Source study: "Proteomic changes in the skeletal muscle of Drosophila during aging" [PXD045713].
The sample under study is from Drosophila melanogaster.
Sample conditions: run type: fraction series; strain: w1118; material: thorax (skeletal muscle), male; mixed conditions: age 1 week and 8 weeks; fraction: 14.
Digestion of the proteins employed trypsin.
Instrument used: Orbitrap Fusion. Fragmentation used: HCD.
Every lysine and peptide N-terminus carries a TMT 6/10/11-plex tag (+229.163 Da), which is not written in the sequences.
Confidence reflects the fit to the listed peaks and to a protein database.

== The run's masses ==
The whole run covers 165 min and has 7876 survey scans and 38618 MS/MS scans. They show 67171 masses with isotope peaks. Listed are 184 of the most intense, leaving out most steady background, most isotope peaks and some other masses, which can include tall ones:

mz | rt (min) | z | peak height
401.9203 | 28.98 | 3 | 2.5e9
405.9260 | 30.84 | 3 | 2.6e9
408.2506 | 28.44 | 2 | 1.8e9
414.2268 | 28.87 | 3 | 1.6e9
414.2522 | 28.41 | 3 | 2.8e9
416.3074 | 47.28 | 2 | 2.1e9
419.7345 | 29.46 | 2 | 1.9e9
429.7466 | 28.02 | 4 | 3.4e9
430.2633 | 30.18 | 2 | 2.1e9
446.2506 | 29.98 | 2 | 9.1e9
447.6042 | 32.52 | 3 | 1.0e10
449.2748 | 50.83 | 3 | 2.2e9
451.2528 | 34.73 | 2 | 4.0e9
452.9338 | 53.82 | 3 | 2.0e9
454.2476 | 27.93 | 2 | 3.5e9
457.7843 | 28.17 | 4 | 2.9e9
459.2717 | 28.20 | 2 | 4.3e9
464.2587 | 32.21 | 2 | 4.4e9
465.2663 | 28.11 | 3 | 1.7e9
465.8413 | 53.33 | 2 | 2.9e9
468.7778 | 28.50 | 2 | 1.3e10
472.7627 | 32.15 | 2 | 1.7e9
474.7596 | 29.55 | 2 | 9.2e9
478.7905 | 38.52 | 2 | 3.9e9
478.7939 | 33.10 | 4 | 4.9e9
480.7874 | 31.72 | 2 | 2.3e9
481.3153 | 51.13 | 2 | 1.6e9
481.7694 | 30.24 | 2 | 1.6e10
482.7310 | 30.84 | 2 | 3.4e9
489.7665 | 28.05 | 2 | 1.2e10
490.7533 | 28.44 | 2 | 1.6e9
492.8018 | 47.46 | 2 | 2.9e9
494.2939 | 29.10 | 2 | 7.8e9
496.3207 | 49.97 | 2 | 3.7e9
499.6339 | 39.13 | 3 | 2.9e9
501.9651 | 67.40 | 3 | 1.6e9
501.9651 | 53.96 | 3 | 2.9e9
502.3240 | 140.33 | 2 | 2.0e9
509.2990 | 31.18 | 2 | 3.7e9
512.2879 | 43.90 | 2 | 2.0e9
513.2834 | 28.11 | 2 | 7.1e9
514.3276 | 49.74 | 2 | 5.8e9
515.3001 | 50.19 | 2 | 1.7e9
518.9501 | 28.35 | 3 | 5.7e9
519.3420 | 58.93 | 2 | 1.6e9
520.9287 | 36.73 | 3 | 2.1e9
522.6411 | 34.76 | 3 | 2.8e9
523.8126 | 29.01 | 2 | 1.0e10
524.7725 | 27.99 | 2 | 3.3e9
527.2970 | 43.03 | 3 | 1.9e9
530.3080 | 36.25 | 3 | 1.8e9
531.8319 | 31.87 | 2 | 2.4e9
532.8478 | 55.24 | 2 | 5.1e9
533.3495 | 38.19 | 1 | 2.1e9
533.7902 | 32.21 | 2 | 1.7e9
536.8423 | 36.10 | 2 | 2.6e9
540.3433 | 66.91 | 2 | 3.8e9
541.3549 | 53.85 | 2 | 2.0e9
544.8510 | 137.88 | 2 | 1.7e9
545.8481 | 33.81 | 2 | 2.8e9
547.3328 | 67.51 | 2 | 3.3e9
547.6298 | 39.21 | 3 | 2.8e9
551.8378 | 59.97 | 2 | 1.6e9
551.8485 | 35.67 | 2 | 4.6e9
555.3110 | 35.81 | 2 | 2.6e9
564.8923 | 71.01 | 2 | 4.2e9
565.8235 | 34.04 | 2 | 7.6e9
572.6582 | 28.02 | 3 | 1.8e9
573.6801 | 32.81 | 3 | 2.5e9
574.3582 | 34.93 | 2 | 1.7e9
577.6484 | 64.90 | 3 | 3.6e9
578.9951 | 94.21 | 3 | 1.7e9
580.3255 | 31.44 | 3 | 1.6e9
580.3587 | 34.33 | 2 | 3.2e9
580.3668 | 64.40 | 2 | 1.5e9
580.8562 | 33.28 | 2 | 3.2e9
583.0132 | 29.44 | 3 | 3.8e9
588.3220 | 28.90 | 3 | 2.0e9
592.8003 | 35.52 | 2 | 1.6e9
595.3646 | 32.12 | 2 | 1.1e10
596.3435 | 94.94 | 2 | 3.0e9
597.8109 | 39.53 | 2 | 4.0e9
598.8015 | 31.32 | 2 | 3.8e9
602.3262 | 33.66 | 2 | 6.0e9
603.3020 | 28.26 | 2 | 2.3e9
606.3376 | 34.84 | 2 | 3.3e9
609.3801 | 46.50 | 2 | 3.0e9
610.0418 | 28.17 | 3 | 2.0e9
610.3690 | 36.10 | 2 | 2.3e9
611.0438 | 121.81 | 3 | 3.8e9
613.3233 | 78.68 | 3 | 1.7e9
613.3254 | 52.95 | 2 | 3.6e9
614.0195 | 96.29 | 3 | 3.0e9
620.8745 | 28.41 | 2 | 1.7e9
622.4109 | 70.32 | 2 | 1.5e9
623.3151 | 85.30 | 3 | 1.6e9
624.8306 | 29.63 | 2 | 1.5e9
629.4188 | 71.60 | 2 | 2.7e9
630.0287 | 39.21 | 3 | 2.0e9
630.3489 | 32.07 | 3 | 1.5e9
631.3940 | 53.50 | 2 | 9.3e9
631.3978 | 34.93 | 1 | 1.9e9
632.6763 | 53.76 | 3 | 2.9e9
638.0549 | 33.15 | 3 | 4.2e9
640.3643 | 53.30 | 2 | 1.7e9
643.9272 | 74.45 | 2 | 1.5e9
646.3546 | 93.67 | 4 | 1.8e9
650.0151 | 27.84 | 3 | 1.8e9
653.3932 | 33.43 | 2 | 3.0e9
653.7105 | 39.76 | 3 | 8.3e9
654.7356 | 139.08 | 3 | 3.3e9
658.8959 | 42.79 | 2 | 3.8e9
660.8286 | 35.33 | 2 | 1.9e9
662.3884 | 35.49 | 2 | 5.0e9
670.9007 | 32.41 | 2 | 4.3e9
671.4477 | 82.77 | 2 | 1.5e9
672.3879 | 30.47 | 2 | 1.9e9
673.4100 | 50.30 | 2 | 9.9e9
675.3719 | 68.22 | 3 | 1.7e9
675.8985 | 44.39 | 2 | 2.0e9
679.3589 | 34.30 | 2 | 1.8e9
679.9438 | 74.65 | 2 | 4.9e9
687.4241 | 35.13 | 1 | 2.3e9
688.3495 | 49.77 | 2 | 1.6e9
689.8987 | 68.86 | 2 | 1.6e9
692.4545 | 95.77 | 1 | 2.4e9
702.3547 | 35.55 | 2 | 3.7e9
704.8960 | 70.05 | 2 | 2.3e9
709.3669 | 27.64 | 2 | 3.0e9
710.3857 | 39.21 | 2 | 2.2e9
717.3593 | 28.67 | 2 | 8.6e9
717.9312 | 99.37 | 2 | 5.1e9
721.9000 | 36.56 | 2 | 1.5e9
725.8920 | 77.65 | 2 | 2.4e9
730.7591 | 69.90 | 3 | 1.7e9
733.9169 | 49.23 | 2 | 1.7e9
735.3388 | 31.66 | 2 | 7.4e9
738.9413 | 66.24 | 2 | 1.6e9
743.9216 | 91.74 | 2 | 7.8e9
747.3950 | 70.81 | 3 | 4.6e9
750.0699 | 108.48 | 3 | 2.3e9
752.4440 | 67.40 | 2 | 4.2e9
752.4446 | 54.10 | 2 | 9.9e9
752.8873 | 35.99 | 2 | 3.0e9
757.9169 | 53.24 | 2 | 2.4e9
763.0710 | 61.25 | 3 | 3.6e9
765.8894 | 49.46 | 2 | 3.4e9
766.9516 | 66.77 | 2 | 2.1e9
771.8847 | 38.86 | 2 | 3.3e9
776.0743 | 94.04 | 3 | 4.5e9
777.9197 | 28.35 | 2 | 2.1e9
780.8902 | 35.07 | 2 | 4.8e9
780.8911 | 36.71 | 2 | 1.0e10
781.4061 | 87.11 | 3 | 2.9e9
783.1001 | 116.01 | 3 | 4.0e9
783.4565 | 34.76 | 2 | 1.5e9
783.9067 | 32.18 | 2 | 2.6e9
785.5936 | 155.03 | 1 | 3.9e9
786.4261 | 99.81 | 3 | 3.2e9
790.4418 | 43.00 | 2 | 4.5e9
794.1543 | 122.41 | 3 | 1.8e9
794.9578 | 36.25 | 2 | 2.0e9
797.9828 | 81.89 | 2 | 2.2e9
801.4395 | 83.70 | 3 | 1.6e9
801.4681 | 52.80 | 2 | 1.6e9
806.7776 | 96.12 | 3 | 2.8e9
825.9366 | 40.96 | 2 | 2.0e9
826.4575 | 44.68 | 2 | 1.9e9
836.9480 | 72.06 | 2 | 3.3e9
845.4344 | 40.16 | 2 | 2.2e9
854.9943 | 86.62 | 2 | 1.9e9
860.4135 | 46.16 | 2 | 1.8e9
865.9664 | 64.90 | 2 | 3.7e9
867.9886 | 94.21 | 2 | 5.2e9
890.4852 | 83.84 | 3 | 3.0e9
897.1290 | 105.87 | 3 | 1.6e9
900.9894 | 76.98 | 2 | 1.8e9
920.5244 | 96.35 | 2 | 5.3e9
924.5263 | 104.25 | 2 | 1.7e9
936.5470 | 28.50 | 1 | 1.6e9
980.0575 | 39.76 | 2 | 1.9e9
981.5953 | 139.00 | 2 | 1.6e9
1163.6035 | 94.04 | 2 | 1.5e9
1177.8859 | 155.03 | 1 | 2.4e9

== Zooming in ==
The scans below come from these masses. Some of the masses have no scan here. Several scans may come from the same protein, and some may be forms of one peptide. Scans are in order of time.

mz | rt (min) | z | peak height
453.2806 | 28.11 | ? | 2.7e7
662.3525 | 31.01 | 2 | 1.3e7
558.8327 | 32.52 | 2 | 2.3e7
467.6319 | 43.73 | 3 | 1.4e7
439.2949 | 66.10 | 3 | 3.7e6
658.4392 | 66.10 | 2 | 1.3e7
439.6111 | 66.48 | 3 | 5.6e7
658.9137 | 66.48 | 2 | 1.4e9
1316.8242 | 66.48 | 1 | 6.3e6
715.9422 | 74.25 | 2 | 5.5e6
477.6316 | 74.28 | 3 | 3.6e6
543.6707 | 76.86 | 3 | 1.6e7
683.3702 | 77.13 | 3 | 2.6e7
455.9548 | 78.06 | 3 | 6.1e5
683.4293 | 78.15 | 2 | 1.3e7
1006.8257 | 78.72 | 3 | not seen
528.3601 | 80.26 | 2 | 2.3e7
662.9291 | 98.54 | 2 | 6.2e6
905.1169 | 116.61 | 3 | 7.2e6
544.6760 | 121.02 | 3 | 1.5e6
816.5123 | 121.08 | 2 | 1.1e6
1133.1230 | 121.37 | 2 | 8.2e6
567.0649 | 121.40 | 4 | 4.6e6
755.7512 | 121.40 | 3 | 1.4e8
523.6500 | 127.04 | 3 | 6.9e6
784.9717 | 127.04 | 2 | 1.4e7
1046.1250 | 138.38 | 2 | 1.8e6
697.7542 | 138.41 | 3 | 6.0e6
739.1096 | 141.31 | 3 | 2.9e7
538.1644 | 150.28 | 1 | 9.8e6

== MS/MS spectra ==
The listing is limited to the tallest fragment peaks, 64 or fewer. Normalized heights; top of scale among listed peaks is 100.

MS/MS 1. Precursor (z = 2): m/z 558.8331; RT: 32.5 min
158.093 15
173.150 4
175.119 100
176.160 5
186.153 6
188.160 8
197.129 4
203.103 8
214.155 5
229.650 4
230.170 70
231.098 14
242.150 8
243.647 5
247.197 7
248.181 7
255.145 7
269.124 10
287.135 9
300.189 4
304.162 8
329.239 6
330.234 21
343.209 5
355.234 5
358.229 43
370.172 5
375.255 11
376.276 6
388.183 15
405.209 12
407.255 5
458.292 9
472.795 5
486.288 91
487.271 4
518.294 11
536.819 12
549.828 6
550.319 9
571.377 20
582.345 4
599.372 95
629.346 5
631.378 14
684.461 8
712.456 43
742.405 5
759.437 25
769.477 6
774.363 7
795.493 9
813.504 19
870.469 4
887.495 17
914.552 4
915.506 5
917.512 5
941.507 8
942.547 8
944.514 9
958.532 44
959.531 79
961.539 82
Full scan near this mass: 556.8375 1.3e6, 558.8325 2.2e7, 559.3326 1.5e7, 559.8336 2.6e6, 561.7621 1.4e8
Match: QQLITER
Certainty: near certain, 99%
Labelled peaks:
y1-NH3 158.093
y1 175.119
internal-TE-CO 203.103
internal-QL-CO 214.155
cleaved tag 230.170
internal-TE 231.098
internal-QL 242.150
y2-NH3 287.135
y2 304.162
a1 330.234
internal-QLI 355.234
b1 358.229
y3-NH3 388.183
y3 405.209
a2 458.292
b2 486.288
y4 518.294
precursor-H2O++ 549.828
precursor-NH3++ 550.319
a3 571.377
b3-NH3 582.345
b3 599.372
y5 631.378
a4 684.461
b4 712.456
y6-NH3 742.405
y6 759.437
b5-H2O 795.493
b5 813.504
a6 914.552
b6 942.547

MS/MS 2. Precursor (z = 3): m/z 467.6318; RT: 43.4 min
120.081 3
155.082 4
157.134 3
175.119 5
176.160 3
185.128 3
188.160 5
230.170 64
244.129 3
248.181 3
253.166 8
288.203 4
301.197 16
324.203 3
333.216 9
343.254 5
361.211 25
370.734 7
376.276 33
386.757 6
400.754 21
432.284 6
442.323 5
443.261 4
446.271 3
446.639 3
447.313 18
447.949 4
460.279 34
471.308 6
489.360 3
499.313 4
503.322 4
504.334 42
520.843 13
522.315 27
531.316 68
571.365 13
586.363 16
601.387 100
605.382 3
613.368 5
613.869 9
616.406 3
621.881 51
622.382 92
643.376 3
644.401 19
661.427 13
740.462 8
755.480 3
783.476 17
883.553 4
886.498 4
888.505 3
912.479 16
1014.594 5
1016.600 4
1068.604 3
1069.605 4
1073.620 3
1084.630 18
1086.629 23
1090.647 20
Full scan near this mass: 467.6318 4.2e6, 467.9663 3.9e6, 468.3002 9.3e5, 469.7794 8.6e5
Match: MVALRPGAK
Certainty: near certain, 99%
Labelled peaks:
internal-PG 155.082
internal-AL-CO 157.134
internal-AL 185.128
cleaved tag 230.170
y4++ 301.197
a1 333.216
b1 361.211
y5-NH3++ 370.734
y1 376.276
b5++ 400.754
a2 432.284
y2 447.313
b2 460.279
y7++ 471.308
a3 503.322
y3 504.334
y8++ 520.843
b3 531.316
y4 601.387
a4 616.406
b4 644.401
y5-NH3 740.462
b5-NH3 783.476

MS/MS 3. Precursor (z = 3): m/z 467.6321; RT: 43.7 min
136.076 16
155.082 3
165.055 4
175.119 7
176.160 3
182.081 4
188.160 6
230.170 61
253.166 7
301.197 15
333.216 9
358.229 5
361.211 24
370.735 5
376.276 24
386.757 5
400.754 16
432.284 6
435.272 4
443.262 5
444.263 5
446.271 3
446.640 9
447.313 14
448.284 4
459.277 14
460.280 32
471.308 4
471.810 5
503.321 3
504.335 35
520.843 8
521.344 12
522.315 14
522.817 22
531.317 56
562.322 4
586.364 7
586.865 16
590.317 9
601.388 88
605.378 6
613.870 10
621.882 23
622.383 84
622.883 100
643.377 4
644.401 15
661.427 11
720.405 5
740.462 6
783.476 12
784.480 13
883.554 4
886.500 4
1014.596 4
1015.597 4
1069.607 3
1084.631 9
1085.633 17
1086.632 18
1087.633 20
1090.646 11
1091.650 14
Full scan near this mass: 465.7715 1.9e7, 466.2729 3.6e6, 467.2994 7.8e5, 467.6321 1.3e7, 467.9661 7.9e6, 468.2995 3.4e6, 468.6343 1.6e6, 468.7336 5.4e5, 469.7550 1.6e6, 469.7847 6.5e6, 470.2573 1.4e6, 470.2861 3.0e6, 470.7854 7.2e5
Same precursor as scan 2 and at about the same time. Shared peaks include that scan's b5++, y1, y2, y3, y4, y4++, y7++ and y8++.
Match: MVALRPGAK
Certainty: near certain, 99%
Labelled peaks:
cleaved tag 230.170
y4++ 301.197
a1 333.216
b1 361.211
y5-NH3++ 370.735
y1 376.276
b5++ 400.754
a2 432.284
y2 447.313
b2 460.280
y7++ 471.308
a3 503.321
y3 504.335
y8++ 520.843
b3 531.317
y4 601.388
b4 644.401
y5-NH3 740.462
b5-NH3 783.476

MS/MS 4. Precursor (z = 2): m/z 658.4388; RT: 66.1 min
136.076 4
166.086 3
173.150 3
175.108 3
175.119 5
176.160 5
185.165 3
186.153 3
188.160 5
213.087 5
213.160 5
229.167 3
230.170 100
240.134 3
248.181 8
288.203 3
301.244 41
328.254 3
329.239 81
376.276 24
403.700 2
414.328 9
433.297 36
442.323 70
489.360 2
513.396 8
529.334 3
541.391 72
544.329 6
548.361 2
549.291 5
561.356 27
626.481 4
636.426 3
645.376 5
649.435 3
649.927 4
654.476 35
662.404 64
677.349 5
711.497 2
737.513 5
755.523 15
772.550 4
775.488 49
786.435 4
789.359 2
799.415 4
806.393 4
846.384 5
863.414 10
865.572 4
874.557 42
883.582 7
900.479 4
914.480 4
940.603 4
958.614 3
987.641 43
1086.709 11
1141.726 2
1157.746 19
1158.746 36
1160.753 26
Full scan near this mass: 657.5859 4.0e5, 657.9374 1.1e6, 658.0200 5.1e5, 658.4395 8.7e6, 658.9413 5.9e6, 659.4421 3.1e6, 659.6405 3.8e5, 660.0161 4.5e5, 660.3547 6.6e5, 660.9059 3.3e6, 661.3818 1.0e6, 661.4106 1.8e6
Match: VIVITQGK
Certainty: near certain, 99%
Labelled peaks:
internal-IV-CO 185.165
internal-IV 213.160
cleaved tag 230.170
a1 301.244
b1 329.239
y1 376.276
a2 414.328
y2 433.297
b2 442.323
a3 513.396
b3 541.391
y3-NH3 544.329
y3 561.356
a4 626.481
y4-NH3 645.376
precursor-H2O++ 649.435
precursor-NH3++ 649.927
b4 654.476
y4 662.404
b5-H2O 737.513
b5 755.523
y5 775.488
b6-H2O 865.572
y6 874.557
b6 883.582
b7 940.603
y7 987.641

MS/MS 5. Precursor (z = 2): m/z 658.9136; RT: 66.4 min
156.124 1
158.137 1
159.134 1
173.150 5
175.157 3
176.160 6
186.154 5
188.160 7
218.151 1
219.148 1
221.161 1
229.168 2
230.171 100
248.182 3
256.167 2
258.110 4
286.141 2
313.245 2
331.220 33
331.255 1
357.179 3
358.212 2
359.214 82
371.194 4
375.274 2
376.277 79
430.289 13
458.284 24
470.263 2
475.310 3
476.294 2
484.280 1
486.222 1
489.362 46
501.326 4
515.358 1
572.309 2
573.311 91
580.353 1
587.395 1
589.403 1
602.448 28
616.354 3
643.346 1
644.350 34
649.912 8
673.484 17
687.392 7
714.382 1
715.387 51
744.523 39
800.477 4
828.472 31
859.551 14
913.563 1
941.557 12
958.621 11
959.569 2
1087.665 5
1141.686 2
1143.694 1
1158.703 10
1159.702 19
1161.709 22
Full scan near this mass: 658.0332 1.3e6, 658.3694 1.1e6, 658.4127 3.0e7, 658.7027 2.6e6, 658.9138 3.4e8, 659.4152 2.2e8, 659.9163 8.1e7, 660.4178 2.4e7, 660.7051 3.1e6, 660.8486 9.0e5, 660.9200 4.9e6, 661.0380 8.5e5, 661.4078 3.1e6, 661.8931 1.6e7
Match: EVDAALLK
Certainty: near certain, 99%
Labelled peaks:
cleaved tag 230.171
internal-AAL 256.167
internal-DAA 258.110
internal-VDA 286.141
a1 331.220
internal-VDAA 357.179
b1 359.214
internal-DAAL 371.194
y1 376.277
a2 430.289
b2 458.284
y2 489.362
b3 573.311
y3 602.448
a4 616.354
b4 644.350
precursor-H2O++ 649.912
y4 673.484
a5 687.392
b5 715.387
y5 744.523
a6 800.477
b6 828.472
y6 859.551
a7 913.563
b7 941.557
y7 958.621

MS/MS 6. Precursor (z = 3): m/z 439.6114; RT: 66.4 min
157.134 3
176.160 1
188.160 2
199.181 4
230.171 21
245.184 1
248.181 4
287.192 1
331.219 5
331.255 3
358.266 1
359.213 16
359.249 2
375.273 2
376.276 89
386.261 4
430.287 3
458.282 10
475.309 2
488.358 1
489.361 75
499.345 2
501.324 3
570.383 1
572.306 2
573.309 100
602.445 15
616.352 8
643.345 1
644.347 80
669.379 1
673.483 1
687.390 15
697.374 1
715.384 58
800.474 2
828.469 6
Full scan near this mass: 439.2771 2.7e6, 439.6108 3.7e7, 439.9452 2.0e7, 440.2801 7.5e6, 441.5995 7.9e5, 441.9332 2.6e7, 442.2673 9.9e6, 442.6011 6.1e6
The same neutral mass as scan 5, at another charge and at about the same time. Shared peaks include scan 5's b3, b4, b5, b6, y1, y2, y3 and y4.
Match: EVDAALLK
Certainty: near certain, 99%
Labelled peaks:
cleaved tag 230.171
y2++ 245.184
a1 331.219
y1-H2O 358.266
b1 359.213
y1-NH3 359.249
y1 376.276
a2 430.287
b2 458.282
y2 489.361
b3 573.309
y3 602.445
a4 616.352
b4 644.347
y4 673.483
a5 687.390
b5-H2O 697.374
b5 715.384
a6 800.474
b6 828.469

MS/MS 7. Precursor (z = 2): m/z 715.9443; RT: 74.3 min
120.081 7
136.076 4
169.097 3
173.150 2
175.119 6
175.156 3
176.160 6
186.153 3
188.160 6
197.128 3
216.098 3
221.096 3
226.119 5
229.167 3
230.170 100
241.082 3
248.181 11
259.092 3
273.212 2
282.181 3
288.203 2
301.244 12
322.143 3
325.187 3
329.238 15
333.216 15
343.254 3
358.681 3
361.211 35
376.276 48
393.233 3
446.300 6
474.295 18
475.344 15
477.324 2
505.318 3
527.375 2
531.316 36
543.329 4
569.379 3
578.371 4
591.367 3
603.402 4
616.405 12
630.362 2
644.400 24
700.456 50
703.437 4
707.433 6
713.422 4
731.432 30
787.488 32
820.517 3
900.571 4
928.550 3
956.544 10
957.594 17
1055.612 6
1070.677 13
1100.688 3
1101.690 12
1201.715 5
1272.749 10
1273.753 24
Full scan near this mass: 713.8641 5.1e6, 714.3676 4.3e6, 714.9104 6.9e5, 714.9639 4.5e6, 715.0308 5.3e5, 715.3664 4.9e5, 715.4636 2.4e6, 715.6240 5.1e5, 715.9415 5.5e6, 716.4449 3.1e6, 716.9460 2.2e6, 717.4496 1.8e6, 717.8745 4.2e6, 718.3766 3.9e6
Match: MLGISPQVK
Certainty: near certain, 99%
Labelled peaks:
internal-PQ 226.119
cleaved tag 230.170
internal-PQV 325.187
a1 333.216
b1 361.211
y1 376.276
a2 446.300
b2 474.295
y2 475.344
b3 531.316
y3 603.402
a4 616.405
b4 644.400
y4 700.456
a5 703.437
precursor-NH3++ 707.433
b5-H2O 713.422
b5 731.432
y5 787.488
y6 900.571
a7 928.550
b7 956.544
y7 957.594
b8 1055.612
y8 1070.677

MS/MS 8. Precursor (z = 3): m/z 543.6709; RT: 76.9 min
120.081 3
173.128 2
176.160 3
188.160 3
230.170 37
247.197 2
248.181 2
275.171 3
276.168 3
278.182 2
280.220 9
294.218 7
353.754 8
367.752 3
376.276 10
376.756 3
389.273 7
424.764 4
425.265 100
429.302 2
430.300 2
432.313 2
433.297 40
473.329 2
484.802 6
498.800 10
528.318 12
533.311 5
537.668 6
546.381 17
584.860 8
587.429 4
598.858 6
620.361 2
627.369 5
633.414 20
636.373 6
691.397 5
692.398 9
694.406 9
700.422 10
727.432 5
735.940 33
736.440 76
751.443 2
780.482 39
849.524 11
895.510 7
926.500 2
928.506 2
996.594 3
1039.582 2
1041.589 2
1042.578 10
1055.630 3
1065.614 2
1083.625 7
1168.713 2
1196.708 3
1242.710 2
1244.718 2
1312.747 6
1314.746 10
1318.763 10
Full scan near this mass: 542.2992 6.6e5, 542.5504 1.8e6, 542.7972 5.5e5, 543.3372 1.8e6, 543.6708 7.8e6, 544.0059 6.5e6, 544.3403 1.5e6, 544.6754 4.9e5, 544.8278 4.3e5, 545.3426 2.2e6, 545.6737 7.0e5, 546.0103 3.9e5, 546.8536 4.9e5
Match: KFDFSIGK
Certainty: near certain, 99%
Labelled peaks:
Imm-F 120.081
cleaved tag 230.170
b1++ 294.218
b2++ 367.752
y1 376.276
b3++ 425.265
y2 433.297
b4++ 498.800
b5-H2O++ 533.311
precursor-H2O+++ 537.668
y3 546.381
b1 587.429
b6++ 598.858
b7++ 627.369
y4 633.414
y5 780.482
b3 849.524
y6 895.510
b4 996.594
y7 1042.578
a5 1055.630
b5-H2O 1065.614
b5 1083.625
a6 1168.713
b6 1196.708

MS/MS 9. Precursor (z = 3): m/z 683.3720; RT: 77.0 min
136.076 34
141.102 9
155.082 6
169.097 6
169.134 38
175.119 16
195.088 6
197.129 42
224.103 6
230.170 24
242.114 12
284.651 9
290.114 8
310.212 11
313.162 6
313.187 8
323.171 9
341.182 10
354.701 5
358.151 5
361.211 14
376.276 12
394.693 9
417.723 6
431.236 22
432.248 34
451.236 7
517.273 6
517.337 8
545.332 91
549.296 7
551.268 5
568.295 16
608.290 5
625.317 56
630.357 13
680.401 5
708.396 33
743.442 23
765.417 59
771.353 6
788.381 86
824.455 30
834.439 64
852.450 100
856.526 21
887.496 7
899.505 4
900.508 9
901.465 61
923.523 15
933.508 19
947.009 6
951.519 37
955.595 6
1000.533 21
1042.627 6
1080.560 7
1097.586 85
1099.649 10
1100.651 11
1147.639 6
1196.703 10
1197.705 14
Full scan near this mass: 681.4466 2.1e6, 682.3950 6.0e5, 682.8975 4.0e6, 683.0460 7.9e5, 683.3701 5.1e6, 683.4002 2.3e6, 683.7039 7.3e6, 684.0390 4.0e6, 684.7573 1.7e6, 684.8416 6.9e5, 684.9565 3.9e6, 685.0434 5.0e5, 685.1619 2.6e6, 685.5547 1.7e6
Match: MALYGSVPVIYGHGAQR
Certainty: near certain, 99%
Labelled peaks:
Imm-Y 136.076
internal-VP-CO 169.134
y1 175.119
internal-GH 195.088
internal-VP 197.129
cleaved tag 230.170
y5++ 284.651
internal-PVI 310.212
y6++ 313.162
internal-GSVP 341.182
internal-YGH 358.151
b1 361.211
y7++ 394.693
y4 431.236
b2 432.248
y8++ 451.236
a3 517.337
b3 545.332
y10++ 549.296
y5-NH3 551.268
y5 568.295
y6-NH3 608.290
y6 625.317
a4 680.401
b4 708.396
b5 765.417
y7-NH3 771.353
y7 788.381
a6 824.455
b6-H2O 834.439
b6 852.450
y8 901.465
a7 923.523
b7-H2O 933.508
b7 951.519
y9 1000.533
y10-NH3 1080.560
y10 1097.586
b9 1147.639

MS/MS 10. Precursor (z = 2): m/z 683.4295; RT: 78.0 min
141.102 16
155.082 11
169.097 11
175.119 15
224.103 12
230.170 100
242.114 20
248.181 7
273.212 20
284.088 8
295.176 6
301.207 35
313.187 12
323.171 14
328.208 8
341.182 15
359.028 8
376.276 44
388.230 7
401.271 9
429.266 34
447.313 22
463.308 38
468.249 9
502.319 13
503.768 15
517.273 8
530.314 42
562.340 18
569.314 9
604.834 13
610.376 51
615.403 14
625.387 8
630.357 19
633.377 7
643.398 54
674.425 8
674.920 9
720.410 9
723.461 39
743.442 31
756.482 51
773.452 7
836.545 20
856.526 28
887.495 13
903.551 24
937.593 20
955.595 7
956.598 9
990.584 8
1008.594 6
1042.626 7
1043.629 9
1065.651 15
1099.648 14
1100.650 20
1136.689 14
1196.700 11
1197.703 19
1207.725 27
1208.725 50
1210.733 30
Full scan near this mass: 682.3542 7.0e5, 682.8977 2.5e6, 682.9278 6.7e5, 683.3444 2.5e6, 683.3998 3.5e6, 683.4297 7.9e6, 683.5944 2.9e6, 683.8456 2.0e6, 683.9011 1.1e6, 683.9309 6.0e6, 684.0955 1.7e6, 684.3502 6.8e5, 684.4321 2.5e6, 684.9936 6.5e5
Match: AQTLLFSK
Certainty: near certain, 99%
Labelled peaks:
cleaved tag 230.170
a1 273.212
b1 301.207
y1 376.276
a2 401.271
b2 429.266
y2 463.308
a3 502.319
b3 530.314
y3 610.376
a4 615.403
b4-H2O 625.387
b4 643.398
precursor-H2O++ 674.425
precursor-NH3++ 674.920
y4 723.461
b5 756.482
y5 836.545
b6 903.551
y6 937.593
b7 990.584
y7 1065.651

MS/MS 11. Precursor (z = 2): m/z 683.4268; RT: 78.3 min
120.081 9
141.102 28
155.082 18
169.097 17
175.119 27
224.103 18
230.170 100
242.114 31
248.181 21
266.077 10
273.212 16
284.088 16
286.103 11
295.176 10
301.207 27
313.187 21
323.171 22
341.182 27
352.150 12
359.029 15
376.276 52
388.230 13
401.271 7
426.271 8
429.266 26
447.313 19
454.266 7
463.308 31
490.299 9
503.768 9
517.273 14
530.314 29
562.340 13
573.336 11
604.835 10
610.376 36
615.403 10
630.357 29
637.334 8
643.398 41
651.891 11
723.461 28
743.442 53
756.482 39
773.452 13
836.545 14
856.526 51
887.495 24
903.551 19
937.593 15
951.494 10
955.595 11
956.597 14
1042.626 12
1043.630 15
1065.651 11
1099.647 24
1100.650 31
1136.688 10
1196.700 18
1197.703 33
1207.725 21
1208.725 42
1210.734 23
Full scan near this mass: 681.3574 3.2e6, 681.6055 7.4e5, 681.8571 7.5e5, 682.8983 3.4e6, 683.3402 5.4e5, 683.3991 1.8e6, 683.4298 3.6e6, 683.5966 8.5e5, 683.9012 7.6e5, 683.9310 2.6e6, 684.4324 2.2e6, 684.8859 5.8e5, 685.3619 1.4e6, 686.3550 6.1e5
The same precursor as scan 10 and at about the same time. Shared peaks include scan 10's b6, y1, y2, y3, y4, y5, y6 and y7.
Match: AQTLLFSK
Certainty: near certain, 99%
Labelled peaks:
Imm-F 120.081
cleaved tag 230.170
a1 273.212
b1 301.207
y1 376.276
a2 401.271
b2 429.266
y2 463.308
b3 530.314
y3 610.376
a4 615.403
b4 643.398
y4 723.461
b5 756.482
y5 836.545
b6 903.551
y6 937.593
y7 1065.651

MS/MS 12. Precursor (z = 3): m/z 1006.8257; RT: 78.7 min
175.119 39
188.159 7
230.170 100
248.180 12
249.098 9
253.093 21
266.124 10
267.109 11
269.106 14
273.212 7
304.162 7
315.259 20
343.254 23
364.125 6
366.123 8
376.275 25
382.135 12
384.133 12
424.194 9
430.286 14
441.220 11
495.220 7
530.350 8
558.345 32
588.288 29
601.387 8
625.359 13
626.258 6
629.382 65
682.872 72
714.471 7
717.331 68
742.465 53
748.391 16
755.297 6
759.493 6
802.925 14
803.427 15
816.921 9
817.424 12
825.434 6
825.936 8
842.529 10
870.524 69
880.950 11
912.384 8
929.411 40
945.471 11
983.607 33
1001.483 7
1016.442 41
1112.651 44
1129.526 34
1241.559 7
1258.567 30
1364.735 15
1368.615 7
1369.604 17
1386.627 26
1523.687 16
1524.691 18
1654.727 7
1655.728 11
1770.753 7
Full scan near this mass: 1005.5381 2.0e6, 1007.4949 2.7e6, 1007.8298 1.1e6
Match: LSQALQLEHDMHQELSPDEFHER
Certainty: near certain, 99%
Labelled peaks:
y1 175.119
cleaved tag 230.170
internal-EH-H2O 249.098
internal-HD 253.093
internal-HQ 266.124
internal-EH 267.109
internal-MH 269.106
y2 304.162
a1 315.259
b1 343.254
internal-EHD-H2O 364.125
internal-EHD 382.135
internal-HDM 384.133
y3-NH3 424.194
b2 430.286
y3 441.220
internal-LEHD 495.220
a3 530.350
b3 558.345
y4 588.288
a4 601.387
b9++ 625.359
internal-PDEFH 626.258
b4 629.382
b10++ 682.872
a5 714.471
y5 717.331
b5 742.465
b11++ 748.391
internal-PDEFHE 755.297
b12++ 816.921
b12++ M+1 817.424
a6 842.529
b6 870.524
b13++ 880.950
y7-NH3 912.384
y7 929.411
b14++ 945.471
b7 983.607
y8 1016.442
b8 1112.651
y9 1129.526
y10 1258.567
b10 1364.735
y11-H2O 1368.615
y11-NH3 1369.604
y11 1386.627
y12 1523.687
y12 M+1 1524.691
y13 1654.727
y13 M+1 1655.728

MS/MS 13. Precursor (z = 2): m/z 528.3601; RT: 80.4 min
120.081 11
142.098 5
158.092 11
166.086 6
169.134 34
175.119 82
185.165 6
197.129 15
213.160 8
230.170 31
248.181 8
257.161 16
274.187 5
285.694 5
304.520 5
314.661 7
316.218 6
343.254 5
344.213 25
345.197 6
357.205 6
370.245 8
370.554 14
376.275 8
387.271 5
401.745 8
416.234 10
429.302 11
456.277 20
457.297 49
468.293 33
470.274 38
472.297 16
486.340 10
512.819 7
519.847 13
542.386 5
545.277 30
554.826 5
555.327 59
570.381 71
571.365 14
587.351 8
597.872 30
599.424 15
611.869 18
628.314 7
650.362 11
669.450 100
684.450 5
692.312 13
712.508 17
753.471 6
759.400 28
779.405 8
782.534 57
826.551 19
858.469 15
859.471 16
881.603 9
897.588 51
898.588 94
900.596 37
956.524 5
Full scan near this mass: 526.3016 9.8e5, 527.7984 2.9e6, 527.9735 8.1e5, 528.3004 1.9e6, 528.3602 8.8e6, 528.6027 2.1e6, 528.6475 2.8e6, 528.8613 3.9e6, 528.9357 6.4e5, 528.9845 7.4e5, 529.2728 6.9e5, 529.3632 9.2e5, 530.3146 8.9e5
Match: NLIVLVR
Certainty: near certain, 99%
Labelled peaks:
y1-NH3 158.092
y1 175.119
cleaved tag 230.170
y2-NH3 257.161
y2 274.187
a1 316.218
b1 344.213
y3-NH3 370.245
y3 387.271
a2 429.302
b2 457.297
y4 486.340
precursor-NH3++ 519.847
a3 542.386
b3 570.381
y5 599.424
b4 669.450
y6 712.508
b5 782.534
b6 881.603

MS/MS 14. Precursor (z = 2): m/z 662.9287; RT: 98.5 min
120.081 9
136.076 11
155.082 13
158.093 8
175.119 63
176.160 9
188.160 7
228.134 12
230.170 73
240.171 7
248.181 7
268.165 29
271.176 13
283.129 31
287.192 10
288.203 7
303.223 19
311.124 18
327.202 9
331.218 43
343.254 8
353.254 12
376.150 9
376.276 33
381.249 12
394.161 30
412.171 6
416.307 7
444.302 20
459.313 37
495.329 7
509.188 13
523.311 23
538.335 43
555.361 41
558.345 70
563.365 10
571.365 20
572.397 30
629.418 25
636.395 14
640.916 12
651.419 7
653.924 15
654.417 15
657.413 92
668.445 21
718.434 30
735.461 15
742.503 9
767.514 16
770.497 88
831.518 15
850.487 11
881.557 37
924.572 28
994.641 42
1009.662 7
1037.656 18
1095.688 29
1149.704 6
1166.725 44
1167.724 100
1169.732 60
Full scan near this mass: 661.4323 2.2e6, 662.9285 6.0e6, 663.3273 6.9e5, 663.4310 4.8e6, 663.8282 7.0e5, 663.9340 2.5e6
Match: TLNVLPGLIR
Certainty: near certain, 99%
Labelled peaks:
internal-PG 155.082
y1-NH3 158.093
y1 175.119
internal-LN 228.134
cleaved tag 230.170
internal-LPG 268.165
y2-NH3 271.176
y2 288.203
a1 303.223
internal-LNV 327.202
b1 331.218
internal-LPGL 381.249
a2 416.307
b2 444.302
y5-NH3 538.335
y5 555.361
b3 558.345
a4 629.418
y6-NH3 651.419
precursor-H2O++ 653.924
precursor-NH3++ 654.417
b4 657.413
y6 668.445
a5 742.503
y7 767.514
b5 770.497
y8 881.557
b7 924.572
y9 994.641
a8 1009.662
b8 1037.656

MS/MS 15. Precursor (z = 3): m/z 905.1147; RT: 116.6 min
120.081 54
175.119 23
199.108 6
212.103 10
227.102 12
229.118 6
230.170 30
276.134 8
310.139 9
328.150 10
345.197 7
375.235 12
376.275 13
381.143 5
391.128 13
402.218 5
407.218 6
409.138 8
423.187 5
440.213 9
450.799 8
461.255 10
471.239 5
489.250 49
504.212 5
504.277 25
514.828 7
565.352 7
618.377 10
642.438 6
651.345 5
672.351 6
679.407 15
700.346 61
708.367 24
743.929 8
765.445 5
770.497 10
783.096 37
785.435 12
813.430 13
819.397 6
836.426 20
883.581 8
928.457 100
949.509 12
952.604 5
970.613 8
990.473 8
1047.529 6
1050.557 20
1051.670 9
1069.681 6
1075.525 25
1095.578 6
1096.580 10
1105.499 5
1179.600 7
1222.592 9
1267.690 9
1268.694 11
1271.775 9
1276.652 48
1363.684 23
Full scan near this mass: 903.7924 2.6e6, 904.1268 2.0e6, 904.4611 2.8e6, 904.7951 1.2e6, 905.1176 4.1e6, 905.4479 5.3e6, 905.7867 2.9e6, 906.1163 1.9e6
Match: DGSPNIDFFQSPETLQGFESIR
Certainty: near certain, 99%
Labelled peaks:
Imm-F 120.081
y1 175.119
internal-PE-CO 199.108
internal-PN 212.103
internal-PE 227.102
internal-ID 229.118
cleaved tag 230.170
internal-FQ 276.134
internal-PET-H2O 310.139
internal-PET 328.150
b1 345.197
y3 375.235
b2 402.218
internal-PNID 440.213
a3 461.255
b3-H2O 471.239
b3 489.250
y4 504.277
y5 651.345
a5 672.351
b5 700.346
y6 708.367
a6 785.435
b6 813.430
y7-NH3 819.397
y7 836.426
b7 928.457
y8 949.509
a8 1047.529
y9 1050.557
b8 1075.525
y10 1179.600
b9 1222.592
y11 1276.652
y12 1363.684

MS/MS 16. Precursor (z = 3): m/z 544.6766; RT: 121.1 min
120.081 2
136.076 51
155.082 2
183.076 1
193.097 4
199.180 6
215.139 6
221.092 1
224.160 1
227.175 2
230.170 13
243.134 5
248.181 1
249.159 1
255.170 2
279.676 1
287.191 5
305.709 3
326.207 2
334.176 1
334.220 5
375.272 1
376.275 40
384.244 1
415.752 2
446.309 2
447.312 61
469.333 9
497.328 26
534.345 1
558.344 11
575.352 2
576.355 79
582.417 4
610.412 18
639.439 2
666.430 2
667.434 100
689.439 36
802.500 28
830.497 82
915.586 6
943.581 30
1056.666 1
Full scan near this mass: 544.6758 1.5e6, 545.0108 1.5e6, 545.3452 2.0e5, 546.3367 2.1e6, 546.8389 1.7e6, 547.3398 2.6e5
Match: GPILGYLIEAK
Certainty: near certain, 99%
Labelled peaks:
Imm-Y 136.076
internal-GY-CO 193.097
internal-IL-CO 199.180
internal-IE-CO 215.139
internal-GY 221.092
y2++ 224.160
internal-IL 227.175
cleaved tag 230.170
internal-IE 243.134
y3-H2O++ 279.676
b1 287.191
internal-LGY 334.176
y1 376.275
b2 384.244
y2 447.312
a3 469.333
b3 497.328
y3-H2O 558.344
y3 576.355
a4 582.417
b4 610.412
a5 639.439
b5 667.434
y4 689.439
a6 802.500
b6 830.497
a7 915.586
b7 943.581
b8 1056.666

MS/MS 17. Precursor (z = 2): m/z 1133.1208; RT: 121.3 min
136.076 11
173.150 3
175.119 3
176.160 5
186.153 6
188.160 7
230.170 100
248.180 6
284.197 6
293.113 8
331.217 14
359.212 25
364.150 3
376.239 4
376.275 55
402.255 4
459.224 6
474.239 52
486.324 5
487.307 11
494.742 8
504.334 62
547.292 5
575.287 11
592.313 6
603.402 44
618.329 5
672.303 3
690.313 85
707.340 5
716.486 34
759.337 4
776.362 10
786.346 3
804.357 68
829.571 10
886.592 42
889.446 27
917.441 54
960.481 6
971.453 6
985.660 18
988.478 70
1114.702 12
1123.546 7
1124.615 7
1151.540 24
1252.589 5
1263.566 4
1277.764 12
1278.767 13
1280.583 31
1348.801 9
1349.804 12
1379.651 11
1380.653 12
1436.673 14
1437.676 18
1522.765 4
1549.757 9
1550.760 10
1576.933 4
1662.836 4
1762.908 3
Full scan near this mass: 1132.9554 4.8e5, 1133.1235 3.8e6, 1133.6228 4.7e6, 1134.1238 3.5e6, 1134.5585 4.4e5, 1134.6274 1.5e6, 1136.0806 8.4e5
Match: EDTDNLAYEVGLLVQK
Certainty: near certain, 99%
Labelled peaks:
Imm-Y 136.076
cleaved tag 230.170
internal-GLL 284.197
internal-YE 293.113
a1 331.217
b1 359.212
internal-AYE 364.150
y1 376.275
b2 474.239
y2-H2O 486.324
y2-NH3 487.307
y2 504.334
a3 547.292
b3 575.287
y3 603.402
b4-H2O 672.303
b4 690.313
y4 716.486
a5 776.362
b5-H2O 786.346
b5 804.357
y5 829.571
y6 886.592
a6 889.446
b6 917.441
a7 960.481
b7-NH3 971.453
y7 985.660
b7 988.478
y8 1114.702
a8 1123.546
precursor-NH3++ 1124.615
b8 1151.540
a9 1252.589
b9-NH3 1263.566
y9 1277.764
y9 M+1 1278.767
b9 1280.583
y10 1348.801
y10 M+1 1349.804
b10 1379.651
b10 M+1 1380.653
b11 1436.673
b11 M+1 1437.676
b12 1549.757
b12 M+1 1550.760
b13 1662.836

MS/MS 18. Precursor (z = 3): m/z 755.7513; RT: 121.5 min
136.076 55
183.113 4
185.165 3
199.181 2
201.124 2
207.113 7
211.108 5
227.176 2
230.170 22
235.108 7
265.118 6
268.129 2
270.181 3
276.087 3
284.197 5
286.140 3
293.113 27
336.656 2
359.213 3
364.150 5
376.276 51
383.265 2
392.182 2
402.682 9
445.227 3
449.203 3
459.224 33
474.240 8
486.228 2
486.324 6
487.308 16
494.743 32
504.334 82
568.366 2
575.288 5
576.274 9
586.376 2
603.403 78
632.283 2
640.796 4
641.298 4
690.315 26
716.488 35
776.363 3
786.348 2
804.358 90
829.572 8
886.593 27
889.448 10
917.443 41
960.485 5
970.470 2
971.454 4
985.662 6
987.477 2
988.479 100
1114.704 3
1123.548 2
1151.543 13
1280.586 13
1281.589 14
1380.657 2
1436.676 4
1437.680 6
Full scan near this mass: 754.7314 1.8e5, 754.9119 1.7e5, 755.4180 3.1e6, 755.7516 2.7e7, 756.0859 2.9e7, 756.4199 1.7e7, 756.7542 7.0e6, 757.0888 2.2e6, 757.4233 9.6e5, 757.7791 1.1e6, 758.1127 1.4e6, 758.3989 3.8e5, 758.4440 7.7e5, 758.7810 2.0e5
The same neutral mass as scan 17, at another charge and at about the same time. Shared peaks include that scan's y1, y2, y3, y4, y5, y6, y7 and y8.
Match: EDTDNLAYEVGLLVQK
Certainty: near certain, 99%
Labelled peaks:
Imm-Y 136.076
internal-LL-CO 199.181
internal-AY-CO 207.113
internal-LL 227.176
cleaved tag 230.170
internal-AY 235.108
internal-YE-CO 265.118
internal-EVG-H2O 268.129
internal-VGL 270.181
internal-GLL 284.197
internal-EVG 286.140
internal-YE 293.113
b1 359.213
internal-AYE 364.150
y1 376.276
internal-VGLL 383.265
internal-YEV 392.182
internal-YEVG 449.203
b2 474.240
y2-H2O 486.324
y2-NH3 487.308
y2 504.334
b3 575.288
y3-NH3 586.376
y3 603.403
b4 690.315
y4 716.488
a5 776.363
b5-H2O 786.348
b5 804.358
y5 829.572
y6 886.593
a6 889.448
b6 917.443
a7 960.485
b7-H2O 970.470
b7-NH3 971.454
y7 985.662
b7 988.479
y8 1114.704
a8 1123.548
b8 1151.543
b9 1280.586
b9 M+1 1281.589
b11 1436.676
b11 M+1 1437.680

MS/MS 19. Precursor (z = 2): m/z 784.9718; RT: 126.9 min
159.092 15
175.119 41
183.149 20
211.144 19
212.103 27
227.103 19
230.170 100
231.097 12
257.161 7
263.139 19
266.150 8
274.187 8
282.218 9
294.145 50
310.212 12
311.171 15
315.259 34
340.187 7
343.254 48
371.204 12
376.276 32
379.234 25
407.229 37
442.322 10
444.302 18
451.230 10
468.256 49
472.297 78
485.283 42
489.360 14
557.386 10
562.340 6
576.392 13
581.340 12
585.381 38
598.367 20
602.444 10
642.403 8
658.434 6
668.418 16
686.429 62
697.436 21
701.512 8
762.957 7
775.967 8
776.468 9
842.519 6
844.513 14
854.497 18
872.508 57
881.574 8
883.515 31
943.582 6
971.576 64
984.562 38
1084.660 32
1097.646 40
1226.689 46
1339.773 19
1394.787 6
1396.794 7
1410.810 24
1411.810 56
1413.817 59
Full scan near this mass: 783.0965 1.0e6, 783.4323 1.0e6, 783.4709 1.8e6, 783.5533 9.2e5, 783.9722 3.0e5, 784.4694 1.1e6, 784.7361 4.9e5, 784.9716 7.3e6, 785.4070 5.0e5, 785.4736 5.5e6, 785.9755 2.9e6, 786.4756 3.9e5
Match: LELTWVLPNVR
Certainty: near certain, 99%
Labelled peaks:
Imm-W 159.092
y1 175.119
internal-LP-CO 183.149
internal-LP 211.144
internal-PN 212.103
cleaved tag 230.170
y2-NH3 257.161
y2 274.187
internal-VLP 310.212
internal-PNV 311.171
a1 315.259
b1 343.254
y3-NH3 371.204
a2 444.302
y4-NH3 468.256
b2 472.297
y4 485.283
a3 557.386
y5-NH3 581.340
b3 585.381
y5 598.367
a4 658.434
b4-H2O 668.418
b4 686.429
y6 697.436
precursor-H2O++ 775.967
precursor-H2O++ M+1 776.468
a5 844.513
b5-H2O 854.497
b5 872.508
y7 883.515
a6 943.582
b6 971.576
y8 984.562
b7 1084.660
y9 1097.646
y10 1226.689

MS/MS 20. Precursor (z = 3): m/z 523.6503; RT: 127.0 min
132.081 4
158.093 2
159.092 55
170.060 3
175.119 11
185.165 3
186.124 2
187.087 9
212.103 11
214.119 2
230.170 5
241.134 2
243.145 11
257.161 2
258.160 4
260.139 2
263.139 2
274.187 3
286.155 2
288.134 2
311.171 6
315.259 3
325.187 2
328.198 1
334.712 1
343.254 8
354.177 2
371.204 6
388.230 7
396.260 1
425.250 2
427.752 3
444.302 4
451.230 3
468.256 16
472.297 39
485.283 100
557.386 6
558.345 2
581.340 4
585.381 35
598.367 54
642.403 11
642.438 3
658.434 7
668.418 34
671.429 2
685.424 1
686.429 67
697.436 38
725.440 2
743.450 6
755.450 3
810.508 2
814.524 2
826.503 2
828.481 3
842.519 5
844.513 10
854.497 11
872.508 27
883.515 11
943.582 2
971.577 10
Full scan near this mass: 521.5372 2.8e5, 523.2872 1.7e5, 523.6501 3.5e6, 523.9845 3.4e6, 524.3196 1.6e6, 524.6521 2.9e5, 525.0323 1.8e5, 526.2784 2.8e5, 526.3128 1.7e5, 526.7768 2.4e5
Same neutral mass as scan 19, at another charge and at about the same time. The peaks in common include that scan's b5, b6, y1, y2, y4, y5, y6 and y7.
Match: LELTWVLPNVR
Certainty: near certain, 99%
Labelled peaks:
y1-NH3 158.093
Imm-W 159.092
y1 175.119
internal-NV-CO 186.124
internal-PN 212.103
internal-NV 214.119
cleaved tag 230.170
y4++ 243.145
y2-NH3 257.161
internal-WV-CO 258.160
internal-TW-CO 260.139
y2 274.187
internal-WV 286.155
internal-TW 288.134
internal-PNV 311.171
a1 315.259
internal-LPN 325.187
b1 343.254
y3-NH3 371.204
y3 388.230
a2 444.302
y4-NH3 468.256
b2 472.297
y4 485.283
a3 557.386
y5-NH3 581.340
b3 585.381
y5 598.367
a4 658.434
b4-H2O 668.418
b4 686.429
y6 697.436
a5 844.513
b5-H2O 854.497
b5 872.508
y7 883.515
a6 943.582
b6 971.577

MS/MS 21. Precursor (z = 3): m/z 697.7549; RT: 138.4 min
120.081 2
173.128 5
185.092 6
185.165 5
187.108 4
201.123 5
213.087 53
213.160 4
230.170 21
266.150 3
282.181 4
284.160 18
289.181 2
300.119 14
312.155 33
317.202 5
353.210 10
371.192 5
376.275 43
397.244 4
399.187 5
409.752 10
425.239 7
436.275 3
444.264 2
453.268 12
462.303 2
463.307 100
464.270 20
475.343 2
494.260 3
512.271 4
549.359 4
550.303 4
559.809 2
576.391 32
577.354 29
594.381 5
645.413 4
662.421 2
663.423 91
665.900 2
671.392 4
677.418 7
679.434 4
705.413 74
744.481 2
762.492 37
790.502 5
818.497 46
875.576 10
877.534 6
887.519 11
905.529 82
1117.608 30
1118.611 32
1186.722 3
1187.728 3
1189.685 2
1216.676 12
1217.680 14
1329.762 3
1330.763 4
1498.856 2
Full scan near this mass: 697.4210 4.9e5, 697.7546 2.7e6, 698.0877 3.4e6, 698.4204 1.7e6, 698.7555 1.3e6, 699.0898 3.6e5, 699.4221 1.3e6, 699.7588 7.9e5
Match: SFLQLSPDVLVSISK
Certainty: near certain, 99%
Labelled peaks:
Imm-F 120.081
internal-LS-CO 173.128
internal-SP 185.092
internal-VL-CO 185.165
internal-VS 187.108
internal-LS 201.123
internal-PD 213.087
internal-VL 213.160
cleaved tag 230.170
internal-SPD 300.119
internal-PDV 312.155
b1 317.202
y1 376.275
internal-SPDV 399.187
internal-PDVL 425.239
a2 436.275
y2 463.307
b2 464.270
a3 549.359
y3 576.391
b3 577.354
y4-H2O 645.413
y4 663.423
a4 677.418
b4 705.413
y5-H2O 744.481
y5 762.492
a5 790.502
b5 818.497
y6 875.576
a6 877.534
b6-H2O 887.519
b6 905.529
b8 1117.608
b8 M+1 1118.611
y9 1186.722
y9 M+1 1187.728
b9 1216.676
b9 M+1 1217.680
b10 1329.762
b10 M+1 1330.763

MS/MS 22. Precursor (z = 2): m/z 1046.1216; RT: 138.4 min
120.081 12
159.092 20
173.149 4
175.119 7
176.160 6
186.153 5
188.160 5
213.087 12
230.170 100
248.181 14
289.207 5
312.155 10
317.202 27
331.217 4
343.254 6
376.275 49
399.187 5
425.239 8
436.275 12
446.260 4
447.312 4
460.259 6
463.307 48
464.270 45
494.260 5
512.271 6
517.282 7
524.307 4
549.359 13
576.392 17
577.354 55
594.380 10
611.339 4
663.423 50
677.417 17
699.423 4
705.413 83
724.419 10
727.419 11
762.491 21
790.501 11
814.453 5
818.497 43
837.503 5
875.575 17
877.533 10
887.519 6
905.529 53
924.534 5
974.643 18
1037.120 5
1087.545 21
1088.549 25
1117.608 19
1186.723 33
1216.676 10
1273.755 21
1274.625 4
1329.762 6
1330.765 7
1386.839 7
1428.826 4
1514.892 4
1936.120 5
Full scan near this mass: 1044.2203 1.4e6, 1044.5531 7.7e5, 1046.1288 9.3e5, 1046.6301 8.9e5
The same neutral mass as scan 21, in a different charge state and at about the same time. Recurring here: scan 21's b10, y1, y2, y3, y4, y5, y6 and y9.
Match: SFLQLSPDVLVSISK
Certainty: very likely, 90%
Labelled peaks:
Imm-F 120.081
internal-PD 213.087
cleaved tag 230.170
a1 289.207
internal-PDV 312.155
b1 317.202
y1 376.275
internal-SPDV 399.187
internal-PDVL 425.239
a2 436.275
b2-H2O 446.260
y2 463.307
b2 464.270
internal-PDVLV 524.307
a3 549.359
y3 576.392
b3 577.354
internal-PDVLVS 611.339
y4 663.423
a4 677.417
b4 705.413
y5 762.491
a5 790.501
b5 818.497
y6 875.575
a6 877.533
b6-H2O 887.519
b6 905.529
y7 974.643
precursor-H2O++ 1037.120
b8 1117.608
y9 1186.723
b9 1216.676
y10 1273.755
b10 1329.762
b10 M+1 1330.765
y11 1386.839
b11 1428.826
y12 1514.892

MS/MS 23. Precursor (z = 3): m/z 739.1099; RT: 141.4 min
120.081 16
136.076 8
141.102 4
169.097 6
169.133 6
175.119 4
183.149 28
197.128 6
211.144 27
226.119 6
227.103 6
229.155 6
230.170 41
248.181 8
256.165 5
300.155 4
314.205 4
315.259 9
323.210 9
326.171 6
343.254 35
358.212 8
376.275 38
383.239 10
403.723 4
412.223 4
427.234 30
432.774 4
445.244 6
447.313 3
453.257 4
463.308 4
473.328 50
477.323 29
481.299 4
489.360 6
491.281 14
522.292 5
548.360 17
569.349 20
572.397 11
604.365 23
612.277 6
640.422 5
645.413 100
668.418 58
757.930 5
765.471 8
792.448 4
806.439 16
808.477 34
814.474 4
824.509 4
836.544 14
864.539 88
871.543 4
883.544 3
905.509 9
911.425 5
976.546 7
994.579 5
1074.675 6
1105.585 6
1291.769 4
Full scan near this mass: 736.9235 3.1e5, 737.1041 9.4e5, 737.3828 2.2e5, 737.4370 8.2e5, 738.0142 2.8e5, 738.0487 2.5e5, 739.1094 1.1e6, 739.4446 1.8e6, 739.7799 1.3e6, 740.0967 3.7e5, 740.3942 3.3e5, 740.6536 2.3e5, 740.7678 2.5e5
Match: IPEVPVPLFSVYPATK
Certainty: near certain, 99%
Labelled peaks:
Imm-F 120.081
Imm-Y 136.076
internal-PA-CO 141.102
internal-PA 169.097
internal-VP-CO 169.133
internal-PL-CO 183.149
internal-VP 197.128
internal-PL 211.144
internal-PE 227.103
cleaved tag 230.170
y4-H2O++ 314.205
a1 315.259
y4++ 323.210
internal-PEV 326.171
b1 343.254
internal-PLF 358.212
y1 376.275
internal-PLFS 445.244
y2 477.323
internal-PEVPV 522.292
y3 548.360
b3 569.349
a4 640.422
y4 645.413
b4 668.418
b5 765.471
y5 808.477
a6 836.544
b6 864.539
y7 994.579
b8 1074.675

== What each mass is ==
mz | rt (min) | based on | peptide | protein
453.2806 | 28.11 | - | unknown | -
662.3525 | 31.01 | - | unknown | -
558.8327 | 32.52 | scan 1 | QQLITER | mor
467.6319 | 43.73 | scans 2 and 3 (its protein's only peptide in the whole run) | MVALRPGAK | emp (rests on one peptide)
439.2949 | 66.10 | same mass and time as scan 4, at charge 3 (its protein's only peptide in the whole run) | VIVITQGK | tst (rests on one peptide)
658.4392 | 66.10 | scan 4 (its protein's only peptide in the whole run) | VIVITQGK | tst (rests on one peptide)
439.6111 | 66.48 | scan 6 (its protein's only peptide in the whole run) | EVDAALLK | RpL6 (rests on one peptide)
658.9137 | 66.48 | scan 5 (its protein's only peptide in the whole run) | EVDAALLK | RpL6 (rests on one peptide)
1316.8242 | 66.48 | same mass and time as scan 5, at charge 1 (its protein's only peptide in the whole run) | EVDAALLK | RpL6 (rests on one peptide)
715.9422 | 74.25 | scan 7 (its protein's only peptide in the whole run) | MLGISPQVK | Skel (rests on one peptide)
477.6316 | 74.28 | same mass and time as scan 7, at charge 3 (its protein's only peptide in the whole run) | MLGISPQVK | Skel (rests on one peptide)
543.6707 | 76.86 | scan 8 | KFDFSIGK | mor
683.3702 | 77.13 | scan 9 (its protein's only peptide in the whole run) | MALYGSVPVIYGHGAQR | GCS2alpha (rests on one peptide)
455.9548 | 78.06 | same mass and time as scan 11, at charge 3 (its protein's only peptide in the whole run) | AQTLLFSK | Irk2 (rests on one peptide)
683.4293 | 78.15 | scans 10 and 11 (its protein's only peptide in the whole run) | AQTLLFSK | Irk2 (rests on one peptide)
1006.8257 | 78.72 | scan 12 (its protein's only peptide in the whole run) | LSQALQLEHDMHQELSPDEFHER | mindy3 (rests on one peptide)
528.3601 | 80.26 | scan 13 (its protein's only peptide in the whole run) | NLIVLVR | GXIVsPLA2 (rests on one peptide)
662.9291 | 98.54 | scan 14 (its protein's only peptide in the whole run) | TLNVLPGLIR | mst (rests on one peptide)
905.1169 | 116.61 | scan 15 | DGSPNIDFFQSPETLQGFESIR | mor
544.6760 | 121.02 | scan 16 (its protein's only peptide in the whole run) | GPILGYLIEAK | sdk (rests on one peptide)
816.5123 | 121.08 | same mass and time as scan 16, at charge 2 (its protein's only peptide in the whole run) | GPILGYLIEAK | sdk (rests on one peptide)
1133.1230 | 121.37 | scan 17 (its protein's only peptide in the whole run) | EDTDNLAYEVGLLVQK | nst (rests on one peptide)
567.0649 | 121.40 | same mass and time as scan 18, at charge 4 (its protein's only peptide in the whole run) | EDTDNLAYEVGLLVQK | nst (rests on one peptide)
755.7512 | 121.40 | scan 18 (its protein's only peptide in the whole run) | EDTDNLAYEVGLLVQK | nst (rests on one peptide)
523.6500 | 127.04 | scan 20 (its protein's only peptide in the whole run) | LELTWVLPNVR | Nrd1 (rests on one peptide)
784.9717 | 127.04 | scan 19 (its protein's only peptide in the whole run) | LELTWVLPNVR | Nrd1 (rests on one peptide)
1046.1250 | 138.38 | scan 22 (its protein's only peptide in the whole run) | SFLQLSPDVLVSISK | Uncharacterized protein, isoform C (M9MRV7) (rests on one peptide)
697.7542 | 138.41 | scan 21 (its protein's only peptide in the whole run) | SFLQLSPDVLVSISK | Uncharacterized protein, isoform C (M9MRV7) (rests on one peptide)
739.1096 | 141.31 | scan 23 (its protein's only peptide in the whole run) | IPEVPVPLFSVYPATK | rdhB (rests on one peptide)
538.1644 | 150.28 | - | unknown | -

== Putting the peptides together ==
- Scans 1, 8 and 15: 3 peptides of Brahma associated protein 155 kDa (mor, Q9VF03). These scans cover residues 9-30, 112-119 and 1013-1019 of its 1209 residues.